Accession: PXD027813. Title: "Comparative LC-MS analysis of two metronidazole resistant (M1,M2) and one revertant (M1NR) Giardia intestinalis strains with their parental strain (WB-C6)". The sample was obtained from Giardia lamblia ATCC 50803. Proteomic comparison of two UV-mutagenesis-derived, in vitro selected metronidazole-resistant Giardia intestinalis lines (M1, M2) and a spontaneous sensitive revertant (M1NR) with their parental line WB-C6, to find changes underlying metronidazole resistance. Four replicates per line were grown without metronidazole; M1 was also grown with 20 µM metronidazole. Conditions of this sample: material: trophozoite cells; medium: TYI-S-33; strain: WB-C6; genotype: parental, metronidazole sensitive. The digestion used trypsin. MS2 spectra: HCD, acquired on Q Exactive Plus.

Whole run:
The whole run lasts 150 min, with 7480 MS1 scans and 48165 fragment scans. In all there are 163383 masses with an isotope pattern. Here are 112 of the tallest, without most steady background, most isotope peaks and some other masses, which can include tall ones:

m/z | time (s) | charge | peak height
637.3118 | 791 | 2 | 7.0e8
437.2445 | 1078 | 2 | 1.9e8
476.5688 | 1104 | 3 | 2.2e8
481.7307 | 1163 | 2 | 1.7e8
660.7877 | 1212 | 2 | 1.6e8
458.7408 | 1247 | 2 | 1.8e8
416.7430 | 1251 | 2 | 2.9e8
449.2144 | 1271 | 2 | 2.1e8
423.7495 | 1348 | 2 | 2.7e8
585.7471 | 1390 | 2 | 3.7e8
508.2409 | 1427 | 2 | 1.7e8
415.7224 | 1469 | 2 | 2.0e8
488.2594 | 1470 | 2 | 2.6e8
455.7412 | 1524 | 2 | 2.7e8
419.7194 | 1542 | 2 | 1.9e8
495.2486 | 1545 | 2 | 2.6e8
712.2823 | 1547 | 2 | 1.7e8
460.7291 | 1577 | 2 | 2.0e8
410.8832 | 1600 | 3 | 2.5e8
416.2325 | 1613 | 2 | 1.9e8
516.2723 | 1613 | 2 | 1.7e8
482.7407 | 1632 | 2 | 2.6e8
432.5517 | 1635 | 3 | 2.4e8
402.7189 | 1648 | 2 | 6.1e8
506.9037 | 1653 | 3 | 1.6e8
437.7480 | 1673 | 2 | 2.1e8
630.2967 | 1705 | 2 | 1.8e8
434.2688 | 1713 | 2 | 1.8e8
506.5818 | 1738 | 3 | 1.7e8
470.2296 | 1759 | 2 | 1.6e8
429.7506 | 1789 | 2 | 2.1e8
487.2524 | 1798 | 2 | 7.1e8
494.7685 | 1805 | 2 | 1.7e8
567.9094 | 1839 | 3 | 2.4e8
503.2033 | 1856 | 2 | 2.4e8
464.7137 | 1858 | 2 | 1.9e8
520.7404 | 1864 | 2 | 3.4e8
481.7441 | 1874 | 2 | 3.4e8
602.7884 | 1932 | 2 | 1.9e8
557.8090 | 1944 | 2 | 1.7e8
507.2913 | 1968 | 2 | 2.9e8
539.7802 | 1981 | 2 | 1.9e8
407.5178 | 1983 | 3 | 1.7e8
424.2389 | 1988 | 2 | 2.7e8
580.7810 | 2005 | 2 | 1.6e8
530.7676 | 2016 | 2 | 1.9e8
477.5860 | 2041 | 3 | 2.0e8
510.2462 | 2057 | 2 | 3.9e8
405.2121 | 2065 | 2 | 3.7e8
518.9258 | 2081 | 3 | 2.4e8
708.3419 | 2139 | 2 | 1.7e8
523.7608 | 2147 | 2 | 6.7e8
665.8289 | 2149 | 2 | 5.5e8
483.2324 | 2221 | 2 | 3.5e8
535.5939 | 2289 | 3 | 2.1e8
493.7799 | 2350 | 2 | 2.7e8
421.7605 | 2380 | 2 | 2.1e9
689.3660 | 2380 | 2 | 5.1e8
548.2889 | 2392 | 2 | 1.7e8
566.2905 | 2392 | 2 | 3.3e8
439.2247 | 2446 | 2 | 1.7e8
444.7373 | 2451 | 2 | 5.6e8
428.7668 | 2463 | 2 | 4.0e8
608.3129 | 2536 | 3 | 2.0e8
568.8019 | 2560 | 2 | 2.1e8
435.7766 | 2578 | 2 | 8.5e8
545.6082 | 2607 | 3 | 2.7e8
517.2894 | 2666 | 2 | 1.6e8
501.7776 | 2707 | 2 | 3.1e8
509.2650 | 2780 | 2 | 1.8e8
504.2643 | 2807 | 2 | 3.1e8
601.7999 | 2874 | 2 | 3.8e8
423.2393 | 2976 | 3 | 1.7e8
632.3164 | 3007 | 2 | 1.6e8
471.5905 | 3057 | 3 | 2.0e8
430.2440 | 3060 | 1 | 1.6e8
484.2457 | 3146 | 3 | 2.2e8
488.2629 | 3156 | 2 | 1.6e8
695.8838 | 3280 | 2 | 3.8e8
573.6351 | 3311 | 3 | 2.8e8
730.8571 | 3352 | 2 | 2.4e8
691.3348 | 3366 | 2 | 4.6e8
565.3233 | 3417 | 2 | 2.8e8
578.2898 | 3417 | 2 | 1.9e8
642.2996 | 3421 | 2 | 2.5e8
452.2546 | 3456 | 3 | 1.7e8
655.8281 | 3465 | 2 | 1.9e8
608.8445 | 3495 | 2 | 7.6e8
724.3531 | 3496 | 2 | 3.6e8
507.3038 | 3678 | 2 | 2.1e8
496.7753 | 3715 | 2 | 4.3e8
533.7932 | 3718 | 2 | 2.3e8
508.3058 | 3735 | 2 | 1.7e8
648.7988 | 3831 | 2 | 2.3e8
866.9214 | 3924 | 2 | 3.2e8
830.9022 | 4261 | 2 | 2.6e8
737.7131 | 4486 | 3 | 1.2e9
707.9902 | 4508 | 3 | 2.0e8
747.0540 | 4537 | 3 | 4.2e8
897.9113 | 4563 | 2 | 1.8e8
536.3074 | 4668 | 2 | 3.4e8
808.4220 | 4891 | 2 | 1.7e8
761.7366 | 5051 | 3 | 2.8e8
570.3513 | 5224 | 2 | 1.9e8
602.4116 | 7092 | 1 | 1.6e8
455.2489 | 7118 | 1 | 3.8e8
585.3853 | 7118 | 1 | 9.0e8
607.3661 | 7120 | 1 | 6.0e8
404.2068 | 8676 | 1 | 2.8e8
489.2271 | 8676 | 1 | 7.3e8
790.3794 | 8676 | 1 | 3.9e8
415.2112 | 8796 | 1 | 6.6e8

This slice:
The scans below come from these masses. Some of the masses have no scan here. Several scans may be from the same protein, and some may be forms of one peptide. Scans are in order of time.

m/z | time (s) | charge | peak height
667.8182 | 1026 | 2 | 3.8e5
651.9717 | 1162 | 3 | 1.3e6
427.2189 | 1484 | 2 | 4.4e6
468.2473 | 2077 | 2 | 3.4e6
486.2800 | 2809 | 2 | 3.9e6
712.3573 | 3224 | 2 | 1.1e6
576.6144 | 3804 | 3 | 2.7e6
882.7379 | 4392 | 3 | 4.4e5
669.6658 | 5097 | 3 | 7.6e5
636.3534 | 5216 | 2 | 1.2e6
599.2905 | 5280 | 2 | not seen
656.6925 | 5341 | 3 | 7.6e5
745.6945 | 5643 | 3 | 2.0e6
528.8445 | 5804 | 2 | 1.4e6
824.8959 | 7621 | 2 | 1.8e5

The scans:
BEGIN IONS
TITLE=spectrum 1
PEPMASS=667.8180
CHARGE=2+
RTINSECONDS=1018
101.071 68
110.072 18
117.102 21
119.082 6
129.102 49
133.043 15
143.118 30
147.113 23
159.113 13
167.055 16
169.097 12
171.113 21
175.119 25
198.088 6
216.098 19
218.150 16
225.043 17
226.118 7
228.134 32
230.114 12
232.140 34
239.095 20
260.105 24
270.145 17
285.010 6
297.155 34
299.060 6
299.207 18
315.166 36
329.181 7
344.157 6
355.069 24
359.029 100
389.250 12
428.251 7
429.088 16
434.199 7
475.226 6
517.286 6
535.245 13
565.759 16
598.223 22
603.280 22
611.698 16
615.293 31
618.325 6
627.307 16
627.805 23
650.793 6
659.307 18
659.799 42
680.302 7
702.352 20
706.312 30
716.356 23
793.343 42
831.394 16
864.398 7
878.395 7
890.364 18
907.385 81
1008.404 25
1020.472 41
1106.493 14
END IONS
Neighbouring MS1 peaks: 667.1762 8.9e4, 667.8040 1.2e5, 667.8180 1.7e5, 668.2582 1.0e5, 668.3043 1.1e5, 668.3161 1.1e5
Ranking:
1. VSQLNSGNTSDGR, probability 0.99
Peaks accounted for: 175.119 (y1), 232.140 (y2), 434.199 (y4), 535.245 (y5), 706.312 (y7), 793.343 (y8), 907.385 (y9), 1020.472 (y10), 315.166 (b3), 428.251 (b4), 890.364 (y9-NH3), 565.759 (y11-H2O(2+)), 169.097 (b2-H2O), 297.155 (b3-H2O), 159.113 (a2), 659.307 (parent-NH3(2+)), 329.181 (internal-SQL), 101.071 (Q immonium)

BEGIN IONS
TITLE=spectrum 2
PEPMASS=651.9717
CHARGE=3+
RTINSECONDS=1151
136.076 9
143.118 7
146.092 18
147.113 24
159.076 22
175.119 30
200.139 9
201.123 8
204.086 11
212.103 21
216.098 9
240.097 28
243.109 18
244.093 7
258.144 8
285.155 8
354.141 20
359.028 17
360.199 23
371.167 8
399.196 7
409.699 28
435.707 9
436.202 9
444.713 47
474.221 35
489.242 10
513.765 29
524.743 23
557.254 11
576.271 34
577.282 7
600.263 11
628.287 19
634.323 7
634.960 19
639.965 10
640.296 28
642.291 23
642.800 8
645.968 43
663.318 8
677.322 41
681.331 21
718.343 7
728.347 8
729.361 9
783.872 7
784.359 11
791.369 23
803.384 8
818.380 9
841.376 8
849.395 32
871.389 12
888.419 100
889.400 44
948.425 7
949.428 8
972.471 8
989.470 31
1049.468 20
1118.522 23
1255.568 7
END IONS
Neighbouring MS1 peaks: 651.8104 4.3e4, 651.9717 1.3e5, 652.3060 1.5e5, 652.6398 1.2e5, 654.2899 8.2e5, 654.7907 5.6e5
Ranking:
1. QQNQSLHETPNTSEGQR, probability 0.99
Peaks accounted for: 175.119 (y1), 360.199 (y3), 489.242 (y4), 576.271 (y5), 677.322 (y6), 791.369 (y7), 888.419 (y8), 444.713 (y8(2+)), 989.470 (y9), 1255.568 (y11), 628.287 (y11(2+)), 728.347 (y13(2+)), 849.395 (y15(2+)), 371.167 (b3), 871.389 (y8-NH3), 435.707 (y8-H2O(2+)), 436.202 (y8-NH3(2+)), 240.097 (b2-NH3), 354.141 (b3-NH3), 681.331 (b6-H2O), 409.699 (b7-H2O(2+)), 948.425 (b8-NH3), 474.221 (b8-H2O(2+)), 1049.468 (b9-NH3), 524.743 (b9-H2O(2+)), 645.968 (parent-H2O(3+)), 201.123 (internal-SL), 212.103 (internal-PN), 216.098 (internal-QS), 243.109 (internal-QN), 949.428 (b8-NH3 iso1)

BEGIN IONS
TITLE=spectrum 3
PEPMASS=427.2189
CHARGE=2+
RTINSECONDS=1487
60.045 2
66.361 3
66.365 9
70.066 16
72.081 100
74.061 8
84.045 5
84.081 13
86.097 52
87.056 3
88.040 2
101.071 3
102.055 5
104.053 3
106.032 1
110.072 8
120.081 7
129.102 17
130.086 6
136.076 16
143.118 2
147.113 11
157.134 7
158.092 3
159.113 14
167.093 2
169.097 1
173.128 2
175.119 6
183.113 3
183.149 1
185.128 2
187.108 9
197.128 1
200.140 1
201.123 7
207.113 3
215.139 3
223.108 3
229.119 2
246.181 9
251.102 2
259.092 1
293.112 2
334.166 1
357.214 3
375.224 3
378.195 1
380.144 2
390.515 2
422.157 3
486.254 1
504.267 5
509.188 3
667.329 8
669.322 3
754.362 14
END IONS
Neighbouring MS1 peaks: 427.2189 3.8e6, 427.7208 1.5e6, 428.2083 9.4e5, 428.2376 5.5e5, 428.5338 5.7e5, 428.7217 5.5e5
Ranking:
1. VSYEEVK, probability 0.99
Peaks accounted for: 147.113 (y1), 246.181 (y2), 375.224 (y3), 504.267 (y4), 667.329 (y5), 334.166 (y5(2+)), 754.362 (y6), 187.108 (b2), 129.102 (y1-H2O), 130.086 (y1-NH3), 357.214 (y3-H2O), 486.254 (y4-H2O), 169.097 (b2-H2O), 159.113 (a2), 201.123 (internal-EV-CO), 223.108 (internal-SY-CO), 229.119 (internal-EV), 251.102 (internal-SY), 259.092 (internal-EE), 293.112 (internal-YE), 380.144 (internal-SYE), 422.157 (internal-YEE), 509.188 (internal-SYEE), 60.045 (S immonium), 72.081 (V immonium), 84.045 (E-H2O immonium), 84.081 (K-NH3 immonium), 102.055 (E immonium), 136.076 (Y immonium)

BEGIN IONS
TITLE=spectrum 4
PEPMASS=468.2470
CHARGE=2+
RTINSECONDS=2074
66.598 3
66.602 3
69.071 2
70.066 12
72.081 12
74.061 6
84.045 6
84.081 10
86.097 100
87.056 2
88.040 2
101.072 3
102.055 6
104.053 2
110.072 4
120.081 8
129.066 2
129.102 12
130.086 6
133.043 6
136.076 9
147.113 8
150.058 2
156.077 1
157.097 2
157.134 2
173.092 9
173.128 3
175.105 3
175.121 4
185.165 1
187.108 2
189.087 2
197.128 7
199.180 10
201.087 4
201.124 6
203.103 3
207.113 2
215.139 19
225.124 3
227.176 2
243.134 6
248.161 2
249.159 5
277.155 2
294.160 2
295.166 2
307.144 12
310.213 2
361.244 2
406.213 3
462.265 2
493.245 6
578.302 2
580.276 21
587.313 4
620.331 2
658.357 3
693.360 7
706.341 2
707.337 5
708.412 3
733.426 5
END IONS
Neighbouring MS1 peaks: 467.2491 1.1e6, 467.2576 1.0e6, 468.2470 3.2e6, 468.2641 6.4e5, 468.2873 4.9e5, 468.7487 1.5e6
Ranking:
1. ELISSVC(+57.02)K, probability 0.99
Peaks accounted for: 147.113 (y1), 307.144 (y2), 406.213 (y3), 493.245 (y4), 580.276 (y5), 693.360 (y6), 243.134 (b2), 129.102 (y1-H2O), 130.086 (y1-NH3), 225.124 (b2-H2O), 102.055 (a1), 215.139 (a2), 173.128 (internal-IS-CO), 187.108 (internal-SV), 199.180 (internal-LI-CO), 201.124 (internal-IS), 227.176 (internal-LI), 72.081 (V immonium), 84.045 (E-H2O immonium), 84.081 (K-NH3 immonium), 86.097 (L/I immonium), 133.043 (C(cam) immonium)

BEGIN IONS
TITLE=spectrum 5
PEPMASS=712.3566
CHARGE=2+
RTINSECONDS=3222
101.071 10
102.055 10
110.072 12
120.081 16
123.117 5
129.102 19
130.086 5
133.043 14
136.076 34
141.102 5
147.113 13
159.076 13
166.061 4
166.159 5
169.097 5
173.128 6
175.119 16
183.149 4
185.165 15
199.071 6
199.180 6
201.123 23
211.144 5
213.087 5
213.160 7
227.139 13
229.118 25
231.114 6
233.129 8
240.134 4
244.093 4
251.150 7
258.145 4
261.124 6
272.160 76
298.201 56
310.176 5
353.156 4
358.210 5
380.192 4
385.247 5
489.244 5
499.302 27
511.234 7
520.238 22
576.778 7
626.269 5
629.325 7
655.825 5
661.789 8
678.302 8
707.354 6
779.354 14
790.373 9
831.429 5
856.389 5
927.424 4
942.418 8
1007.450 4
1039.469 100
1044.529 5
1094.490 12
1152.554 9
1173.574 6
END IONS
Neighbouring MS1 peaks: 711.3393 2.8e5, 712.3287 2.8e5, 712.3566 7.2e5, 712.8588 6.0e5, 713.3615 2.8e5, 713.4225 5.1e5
Ranking:
1. SAILPYTGEESTR, probability 0.99
Peaks accounted for: 175.119 (y1), 678.302 (y6), 779.354 (y7), 942.418 (y8), 1039.469 (y9), 520.238 (y9(2+)), 1152.554 (y10), 576.778 (y10(2+)), 159.076 (b2), 272.160 (b3), 385.247 (b4), 511.234 (y9-H2O(2+)), 183.149 (internal-LP-CO), 211.144 (internal-LP), 233.129 (internal-PY-CO), 261.124 (internal-PY), 102.055 (E immonium), 136.076 (Y immonium)

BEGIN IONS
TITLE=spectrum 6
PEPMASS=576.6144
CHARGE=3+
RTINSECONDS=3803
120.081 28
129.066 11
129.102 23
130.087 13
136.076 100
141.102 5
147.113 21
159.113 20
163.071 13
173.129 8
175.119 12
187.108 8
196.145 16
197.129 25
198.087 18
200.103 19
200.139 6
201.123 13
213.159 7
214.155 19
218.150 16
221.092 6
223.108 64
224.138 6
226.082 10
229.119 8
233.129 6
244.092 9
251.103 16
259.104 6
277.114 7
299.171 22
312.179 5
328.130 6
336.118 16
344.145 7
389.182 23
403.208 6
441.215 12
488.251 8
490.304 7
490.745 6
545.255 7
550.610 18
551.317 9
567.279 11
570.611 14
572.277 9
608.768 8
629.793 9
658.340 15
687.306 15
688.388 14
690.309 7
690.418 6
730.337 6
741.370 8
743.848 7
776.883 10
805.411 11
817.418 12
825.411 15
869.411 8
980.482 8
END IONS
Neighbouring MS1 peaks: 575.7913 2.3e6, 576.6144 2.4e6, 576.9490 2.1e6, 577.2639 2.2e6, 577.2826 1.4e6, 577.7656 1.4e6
Ranking:
1. QILDDYYEHGYIAK, probability 0.99
Peaks accounted for: 147.113 (y1), 218.150 (y2), 551.317 (y5), 688.388 (y6), 817.418 (y7), 980.482 (y8), 490.745 (y8(2+)), 572.277 (y9(2+)), 629.793 (y10(2+)), 687.306 (y11(2+)), 743.848 (y12(2+)), 129.102 (y1-H2O), 130.087 (y1-NH3), 200.139 (y2-H2O), 201.123 (y2-NH3), 224.138 (b2-H2O), 567.279 (b5-H2O), 730.337 (b6-H2O), 608.768 (b10-H2O(2+)), 690.309 (b11-H2O(2+)), 214.155 (a2), 570.611 (parent-H2O(3+)), 344.145 (internal-LDD), 136.076 (Y immonium)

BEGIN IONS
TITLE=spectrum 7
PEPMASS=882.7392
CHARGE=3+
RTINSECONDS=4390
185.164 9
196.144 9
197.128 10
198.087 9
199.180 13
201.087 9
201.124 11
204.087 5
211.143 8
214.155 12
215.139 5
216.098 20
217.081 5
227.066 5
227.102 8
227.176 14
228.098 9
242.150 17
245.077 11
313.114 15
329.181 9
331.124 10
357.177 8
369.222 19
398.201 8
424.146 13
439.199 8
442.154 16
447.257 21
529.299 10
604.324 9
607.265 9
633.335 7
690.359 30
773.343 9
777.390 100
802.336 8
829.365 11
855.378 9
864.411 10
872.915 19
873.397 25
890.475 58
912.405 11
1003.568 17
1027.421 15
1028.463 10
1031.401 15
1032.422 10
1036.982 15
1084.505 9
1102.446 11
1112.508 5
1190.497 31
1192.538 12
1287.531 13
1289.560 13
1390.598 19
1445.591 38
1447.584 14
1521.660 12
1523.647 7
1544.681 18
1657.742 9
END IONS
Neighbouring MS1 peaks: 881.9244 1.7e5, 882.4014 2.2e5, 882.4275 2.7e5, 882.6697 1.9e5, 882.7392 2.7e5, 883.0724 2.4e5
Ranking:
1. EDSQLSNTLLVGTNAATC(+57.02)YHC(+57.02)YK picked at isotope +1, probability 0.90
Peaks accounted for: 607.265 (y4), 1031.401 (y7), 1102.446 (y8), 1287.531 (y10), 1445.591 (y12), 1544.681 (y13), 1657.742 (y14), 829.365 (y14(2+)), 1036.982 (y18(2+)), 245.077 (b2), 1028.463 (y18-NH3(2+)), 1192.538 (y21-NH3(2+)), 227.066 (b2-H2O), 442.154 (b4-H2O), 1084.505 (b10-NH3), 217.081 (a2), 313.114 (internal-DSQ-H2O), 329.181 (internal-SQL), 331.124 (internal-DSQ)

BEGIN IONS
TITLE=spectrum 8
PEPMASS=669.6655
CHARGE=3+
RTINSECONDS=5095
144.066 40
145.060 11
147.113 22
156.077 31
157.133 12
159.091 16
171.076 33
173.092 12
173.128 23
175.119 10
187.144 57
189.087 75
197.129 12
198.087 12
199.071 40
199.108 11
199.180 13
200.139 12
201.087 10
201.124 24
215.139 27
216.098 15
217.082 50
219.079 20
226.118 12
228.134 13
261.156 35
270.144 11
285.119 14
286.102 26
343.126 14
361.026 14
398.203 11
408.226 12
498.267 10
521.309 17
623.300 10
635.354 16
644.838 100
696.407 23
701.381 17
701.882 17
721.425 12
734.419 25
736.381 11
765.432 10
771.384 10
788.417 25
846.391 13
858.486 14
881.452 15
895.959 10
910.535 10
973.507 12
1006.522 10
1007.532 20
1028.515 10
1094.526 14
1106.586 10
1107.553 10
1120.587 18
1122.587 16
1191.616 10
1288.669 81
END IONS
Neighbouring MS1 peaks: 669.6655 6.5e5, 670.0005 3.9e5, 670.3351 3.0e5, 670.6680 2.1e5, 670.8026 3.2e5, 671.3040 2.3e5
Ranking:
1. DTSGASSLPAFDHSLLFNK, probability 0.99
Peaks accounted for: 147.113 (y1), 261.156 (y2), 408.226 (y3), 521.309 (y4), 721.425 (y6), 858.486 (y7), 973.507 (y8), 1120.587 (y9), 1191.616 (y10), 1288.669 (y11), 644.838 (y11(2+)), 701.381 (y12(2+)), 788.417 (y14(2+)), 895.959 (y17(2+)), 217.082 (b2), 736.381 (y13-NH3(2+)), 199.071 (b2-H2O), 286.102 (b3-H2O), 343.126 (b4-H2O), 189.087 (a2), 145.060 (internal-SG), 173.128 (internal-SL-CO), 198.087 (internal-SGA-H2O), 201.124 (internal-SL), 216.098 (internal-SGA), 701.882 (y12(2+) iso1)

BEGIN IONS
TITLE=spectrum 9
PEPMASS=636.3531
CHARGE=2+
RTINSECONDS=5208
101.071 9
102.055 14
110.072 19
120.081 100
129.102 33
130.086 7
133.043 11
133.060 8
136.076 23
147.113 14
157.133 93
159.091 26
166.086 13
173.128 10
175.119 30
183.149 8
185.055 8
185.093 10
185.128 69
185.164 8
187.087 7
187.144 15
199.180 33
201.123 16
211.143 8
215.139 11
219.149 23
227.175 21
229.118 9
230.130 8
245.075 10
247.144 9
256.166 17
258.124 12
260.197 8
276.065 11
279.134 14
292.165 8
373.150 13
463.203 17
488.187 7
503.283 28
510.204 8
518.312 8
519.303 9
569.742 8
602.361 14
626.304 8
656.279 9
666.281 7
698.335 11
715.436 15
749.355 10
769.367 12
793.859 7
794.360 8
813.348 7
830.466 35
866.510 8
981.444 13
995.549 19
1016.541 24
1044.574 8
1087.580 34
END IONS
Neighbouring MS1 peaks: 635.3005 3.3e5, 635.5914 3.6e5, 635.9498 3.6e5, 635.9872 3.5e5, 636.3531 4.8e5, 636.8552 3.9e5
Ranking:
1. AIAWDLVGGELK, probability 0.99
Peaks accounted for: 147.113 (y1), 260.197 (y2), 503.283 (y5), 715.436 (y7), 830.466 (y8), 1016.541 (y9), 1087.580 (y10), 185.128 (b2), 256.166 (b3), 129.102 (y1-H2O), 130.086 (y1-NH3), 157.133 (a2), 373.150 (internal-AWD), 102.055 (E immonium), 159.091 (W immonium)

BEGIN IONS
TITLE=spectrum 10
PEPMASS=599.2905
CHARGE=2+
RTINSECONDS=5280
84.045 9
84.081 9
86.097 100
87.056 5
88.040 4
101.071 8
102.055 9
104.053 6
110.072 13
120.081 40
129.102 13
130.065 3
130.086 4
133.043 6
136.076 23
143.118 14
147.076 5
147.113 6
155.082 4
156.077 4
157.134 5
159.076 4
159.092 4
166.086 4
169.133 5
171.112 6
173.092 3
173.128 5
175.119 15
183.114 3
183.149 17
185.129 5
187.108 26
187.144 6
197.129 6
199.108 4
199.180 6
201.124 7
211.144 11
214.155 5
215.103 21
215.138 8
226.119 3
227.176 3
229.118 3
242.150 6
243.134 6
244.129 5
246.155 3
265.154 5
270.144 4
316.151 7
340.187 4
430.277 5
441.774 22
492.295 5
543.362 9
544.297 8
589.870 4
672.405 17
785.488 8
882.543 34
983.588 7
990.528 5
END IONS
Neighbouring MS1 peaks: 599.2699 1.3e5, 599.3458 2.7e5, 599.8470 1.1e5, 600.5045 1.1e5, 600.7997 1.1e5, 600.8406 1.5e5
Ranking: unassigned

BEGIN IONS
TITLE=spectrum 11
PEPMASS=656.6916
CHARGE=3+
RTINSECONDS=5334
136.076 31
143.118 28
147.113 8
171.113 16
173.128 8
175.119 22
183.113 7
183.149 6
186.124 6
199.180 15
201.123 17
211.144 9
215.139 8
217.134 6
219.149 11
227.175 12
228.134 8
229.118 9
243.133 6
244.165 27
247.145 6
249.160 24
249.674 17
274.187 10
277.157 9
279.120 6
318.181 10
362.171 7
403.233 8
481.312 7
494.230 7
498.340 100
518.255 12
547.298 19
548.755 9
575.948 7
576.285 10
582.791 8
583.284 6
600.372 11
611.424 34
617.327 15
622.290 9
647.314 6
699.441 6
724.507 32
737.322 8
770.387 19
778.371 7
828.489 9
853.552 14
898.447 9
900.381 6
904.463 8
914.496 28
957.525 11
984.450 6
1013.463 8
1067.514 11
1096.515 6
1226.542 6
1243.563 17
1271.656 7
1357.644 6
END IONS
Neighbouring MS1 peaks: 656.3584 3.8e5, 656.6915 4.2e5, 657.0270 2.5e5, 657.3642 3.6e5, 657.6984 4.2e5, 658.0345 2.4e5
Ranking:
1. IYAGHDLQDTELLPLLR picked at isotope +1, probability 0.99
Peaks accounted for: 175.119 (y1), 498.340 (y4), 249.674 (y4(2+)), 611.424 (y5), 724.507 (y6), 853.552 (y7), 277.157 (b2), 770.387 (b7), 898.447 (b8), 1013.463 (b9), 1243.563 (b11), 622.290 (b11(2+)), 481.312 (y4-NH3), 1096.515 (b10-H2O), 548.755 (b10-H2O(2+)), 1226.542 (b11-NH3), 249.160 (a2), 183.149 (internal-LP-CO), 199.180 (internal-LL-CO), 201.123 (internal-DL-CO), 211.144 (internal-LP), 215.139 (internal-EL-CO), 227.175 (internal-LL), 229.118 (internal-DL), 243.133 (internal-EL), 136.076 (Y immonium)

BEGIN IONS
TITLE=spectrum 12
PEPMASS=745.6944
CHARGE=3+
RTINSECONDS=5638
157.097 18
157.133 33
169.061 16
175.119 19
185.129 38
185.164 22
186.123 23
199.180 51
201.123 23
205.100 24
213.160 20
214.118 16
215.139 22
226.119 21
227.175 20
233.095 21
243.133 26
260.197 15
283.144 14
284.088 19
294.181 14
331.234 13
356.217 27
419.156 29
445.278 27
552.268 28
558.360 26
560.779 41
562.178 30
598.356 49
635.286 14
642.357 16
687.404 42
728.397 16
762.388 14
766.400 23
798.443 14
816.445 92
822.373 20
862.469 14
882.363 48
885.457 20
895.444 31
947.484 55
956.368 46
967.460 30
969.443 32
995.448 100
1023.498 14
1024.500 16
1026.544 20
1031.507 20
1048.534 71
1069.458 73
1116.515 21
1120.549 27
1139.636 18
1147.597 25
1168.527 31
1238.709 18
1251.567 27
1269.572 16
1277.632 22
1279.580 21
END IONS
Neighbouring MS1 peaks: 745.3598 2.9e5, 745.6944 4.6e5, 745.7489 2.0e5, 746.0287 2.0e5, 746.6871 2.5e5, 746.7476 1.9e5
Ranking:
1. EGDYDLSHGLVTMEELNAIK picked at isotope +1, probability 0.99
Peaks accounted for: 260.197 (y2), 331.234 (y3), 445.278 (y4), 558.360 (y5), 687.404 (y6), 816.445 (y7), 947.484 (y8), 1048.534 (y9), 1147.597 (y10), 885.457 (y16(2+)), 1024.500 (y18(2+)), 1031.507 (y9-NH3), 169.061 (b2-H2O), 284.088 (b3-H2O), 562.178 (b5-H2O), 956.368 (b9-H2O), 1069.458 (b10-H2O), 1168.527 (b11-H2O), 1269.572 (b12-H2O), 635.286 (b12-H2O(2+))

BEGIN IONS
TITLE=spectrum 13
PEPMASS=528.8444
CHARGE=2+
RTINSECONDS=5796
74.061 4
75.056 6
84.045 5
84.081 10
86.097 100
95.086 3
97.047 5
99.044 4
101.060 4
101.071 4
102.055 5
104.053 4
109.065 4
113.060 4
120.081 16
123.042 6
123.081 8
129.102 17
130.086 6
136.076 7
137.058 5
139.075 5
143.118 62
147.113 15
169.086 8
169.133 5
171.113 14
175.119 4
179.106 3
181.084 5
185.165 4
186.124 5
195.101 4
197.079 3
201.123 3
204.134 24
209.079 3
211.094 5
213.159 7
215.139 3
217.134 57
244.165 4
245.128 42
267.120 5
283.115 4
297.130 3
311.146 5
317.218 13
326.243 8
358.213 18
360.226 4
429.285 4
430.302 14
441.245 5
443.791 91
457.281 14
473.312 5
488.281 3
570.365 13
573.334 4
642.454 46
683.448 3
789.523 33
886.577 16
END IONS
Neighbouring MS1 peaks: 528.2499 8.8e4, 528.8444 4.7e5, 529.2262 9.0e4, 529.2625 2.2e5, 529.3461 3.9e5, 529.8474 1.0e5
Ranking:
1. GIPFIVLIGK, probability 0.99
Peaks accounted for: 147.113 (y1), 204.134 (y2), 317.218 (y3), 430.302 (y4), 642.454 (y6), 789.523 (y7), 886.577 (y8), 443.791 (y8(2+)), 171.113 (b2), 129.102 (y1-H2O), 130.086 (y1-NH3), 186.124 (y2-H2O), 143.118 (a2), 185.165 (internal-IV-CO), 213.159 (internal-IV), 217.134 (internal-PF-CO), 245.128 (internal-PF), 326.243 (internal-IVL), 358.213 (internal-IPF), 360.226 (internal-FIV), 457.281 (internal-PFIV), 473.312 (internal-FIVL), 570.365 (internal-PFIVL), 683.448 (internal-PFIVLI), 84.081 (K-NH3 immonium), 86.097 (L/I immonium), 120.081 (F immonium)

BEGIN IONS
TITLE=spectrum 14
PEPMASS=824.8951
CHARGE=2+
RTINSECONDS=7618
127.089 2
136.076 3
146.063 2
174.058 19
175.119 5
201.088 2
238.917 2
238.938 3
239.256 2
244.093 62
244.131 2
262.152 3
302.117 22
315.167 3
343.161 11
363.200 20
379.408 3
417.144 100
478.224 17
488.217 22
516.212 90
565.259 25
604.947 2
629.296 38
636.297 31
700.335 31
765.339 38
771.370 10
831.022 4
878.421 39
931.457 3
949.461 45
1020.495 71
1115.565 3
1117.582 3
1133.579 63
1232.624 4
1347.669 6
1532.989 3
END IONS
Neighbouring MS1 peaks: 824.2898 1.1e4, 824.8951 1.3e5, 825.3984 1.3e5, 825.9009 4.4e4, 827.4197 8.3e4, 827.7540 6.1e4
Ranking:
1. (+42.01)-MQDVIAALEASDTSR, probability 0.99
Peaks accounted for: 175.119 (y1), 262.152 (y2), 363.200 (y3), 478.224 (y4), 565.259 (y5), 636.297 (y6), 765.339 (y7), 878.421 (y8), 949.461 (y9), 1020.495 (y10), 1133.579 (y11), 1347.669 (y13), 174.058 (b1), 302.117 (b2), 417.144 (b3), 516.212 (b4), 629.296 (b5), 700.335 (b6), 771.370 (b7), 931.457 (y9-H2O), 1115.565 (y11-H2O), 146.063 (a1), 488.217 (a4), 201.088 (internal-EA), 244.093 (internal-QD), 343.161 (internal-QDV)

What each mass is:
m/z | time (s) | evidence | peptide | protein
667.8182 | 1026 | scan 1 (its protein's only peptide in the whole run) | VSQLNSGNTSDGR | Uncharacterized protein (A8BST8) (rests on one peptide)
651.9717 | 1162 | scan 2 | QQNQSLHETPNTSEGQR | Uncharacterized protein (A0A644F0L5)
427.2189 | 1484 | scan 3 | VSYEEVK | Thioredoxin-like domain-containing protein (A8BQ89)
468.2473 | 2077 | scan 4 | ELISSVC(+57.02)K | Eukaryotic translation initiation factor 2 alpha subunit (A8BIJ2)
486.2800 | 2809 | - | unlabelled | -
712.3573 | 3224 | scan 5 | SAILPYTGEESTR | Uncharacterized protein (A0A644F0L5)
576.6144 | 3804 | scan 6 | QILDDYYEHGYIAK | Eukaryotic translation initiation factor 2 alpha subunit (A8BIJ2)
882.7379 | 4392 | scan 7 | EDSQLSNTLLVGTNAATC(+57.02)YHC(+57.02)YK picked at isotope +1 | Thioredoxin-like domain-containing protein (A8BQ89)
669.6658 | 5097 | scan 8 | DTSGASSLPAFDHSLLFNK | Uncharacterized protein (A0A644F0L5)
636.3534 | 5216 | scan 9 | AIAWDLVGGELK | Uncharacterized protein (A0A644F0L5)
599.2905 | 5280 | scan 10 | unlabelled | -
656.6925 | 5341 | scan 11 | IYAGHDLQDTELLPLLR picked at isotope +1 | Uncharacterized protein (A0A644F0L5)
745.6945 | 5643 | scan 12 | EGDYDLSHGLVTMEELNAIK picked at isotope +1 | Eukaryotic translation initiation factor 2 alpha subunit (A8BIJ2)
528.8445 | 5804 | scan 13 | GIPFIVLIGK | Thioredoxin-like domain-containing protein (A8BQ89)
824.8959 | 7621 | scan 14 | (+42.01)-MQDVIAALEASDTSR | Uncharacterized protein (A0A644F0L5)

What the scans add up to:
- Scans 2, 5, 8, 9, 11 and 14: 6 peptides of Uncharacterized protein (GL50803_0026364, A0A644F0L5). These scans cover residues 1-15, 18-29, 231-247, 301-317, 419-431 and 443-461 of its 615 residues.
- Scans 3, 7 and 13: 3 peptides of Thioredoxin-like domain-containing protein (GL50803_0016404, A8BQ89). These scans cover residues 44-73 and 117-126 of its 160 residues.
- Scans 4, 6 and 12: 3 peptides of Eukaryotic translation initiation factor 2 alpha subunit (GL50803_0013943, A8BIJ2). These scans cover residues 165-198 and 298-305 of its 334 residues.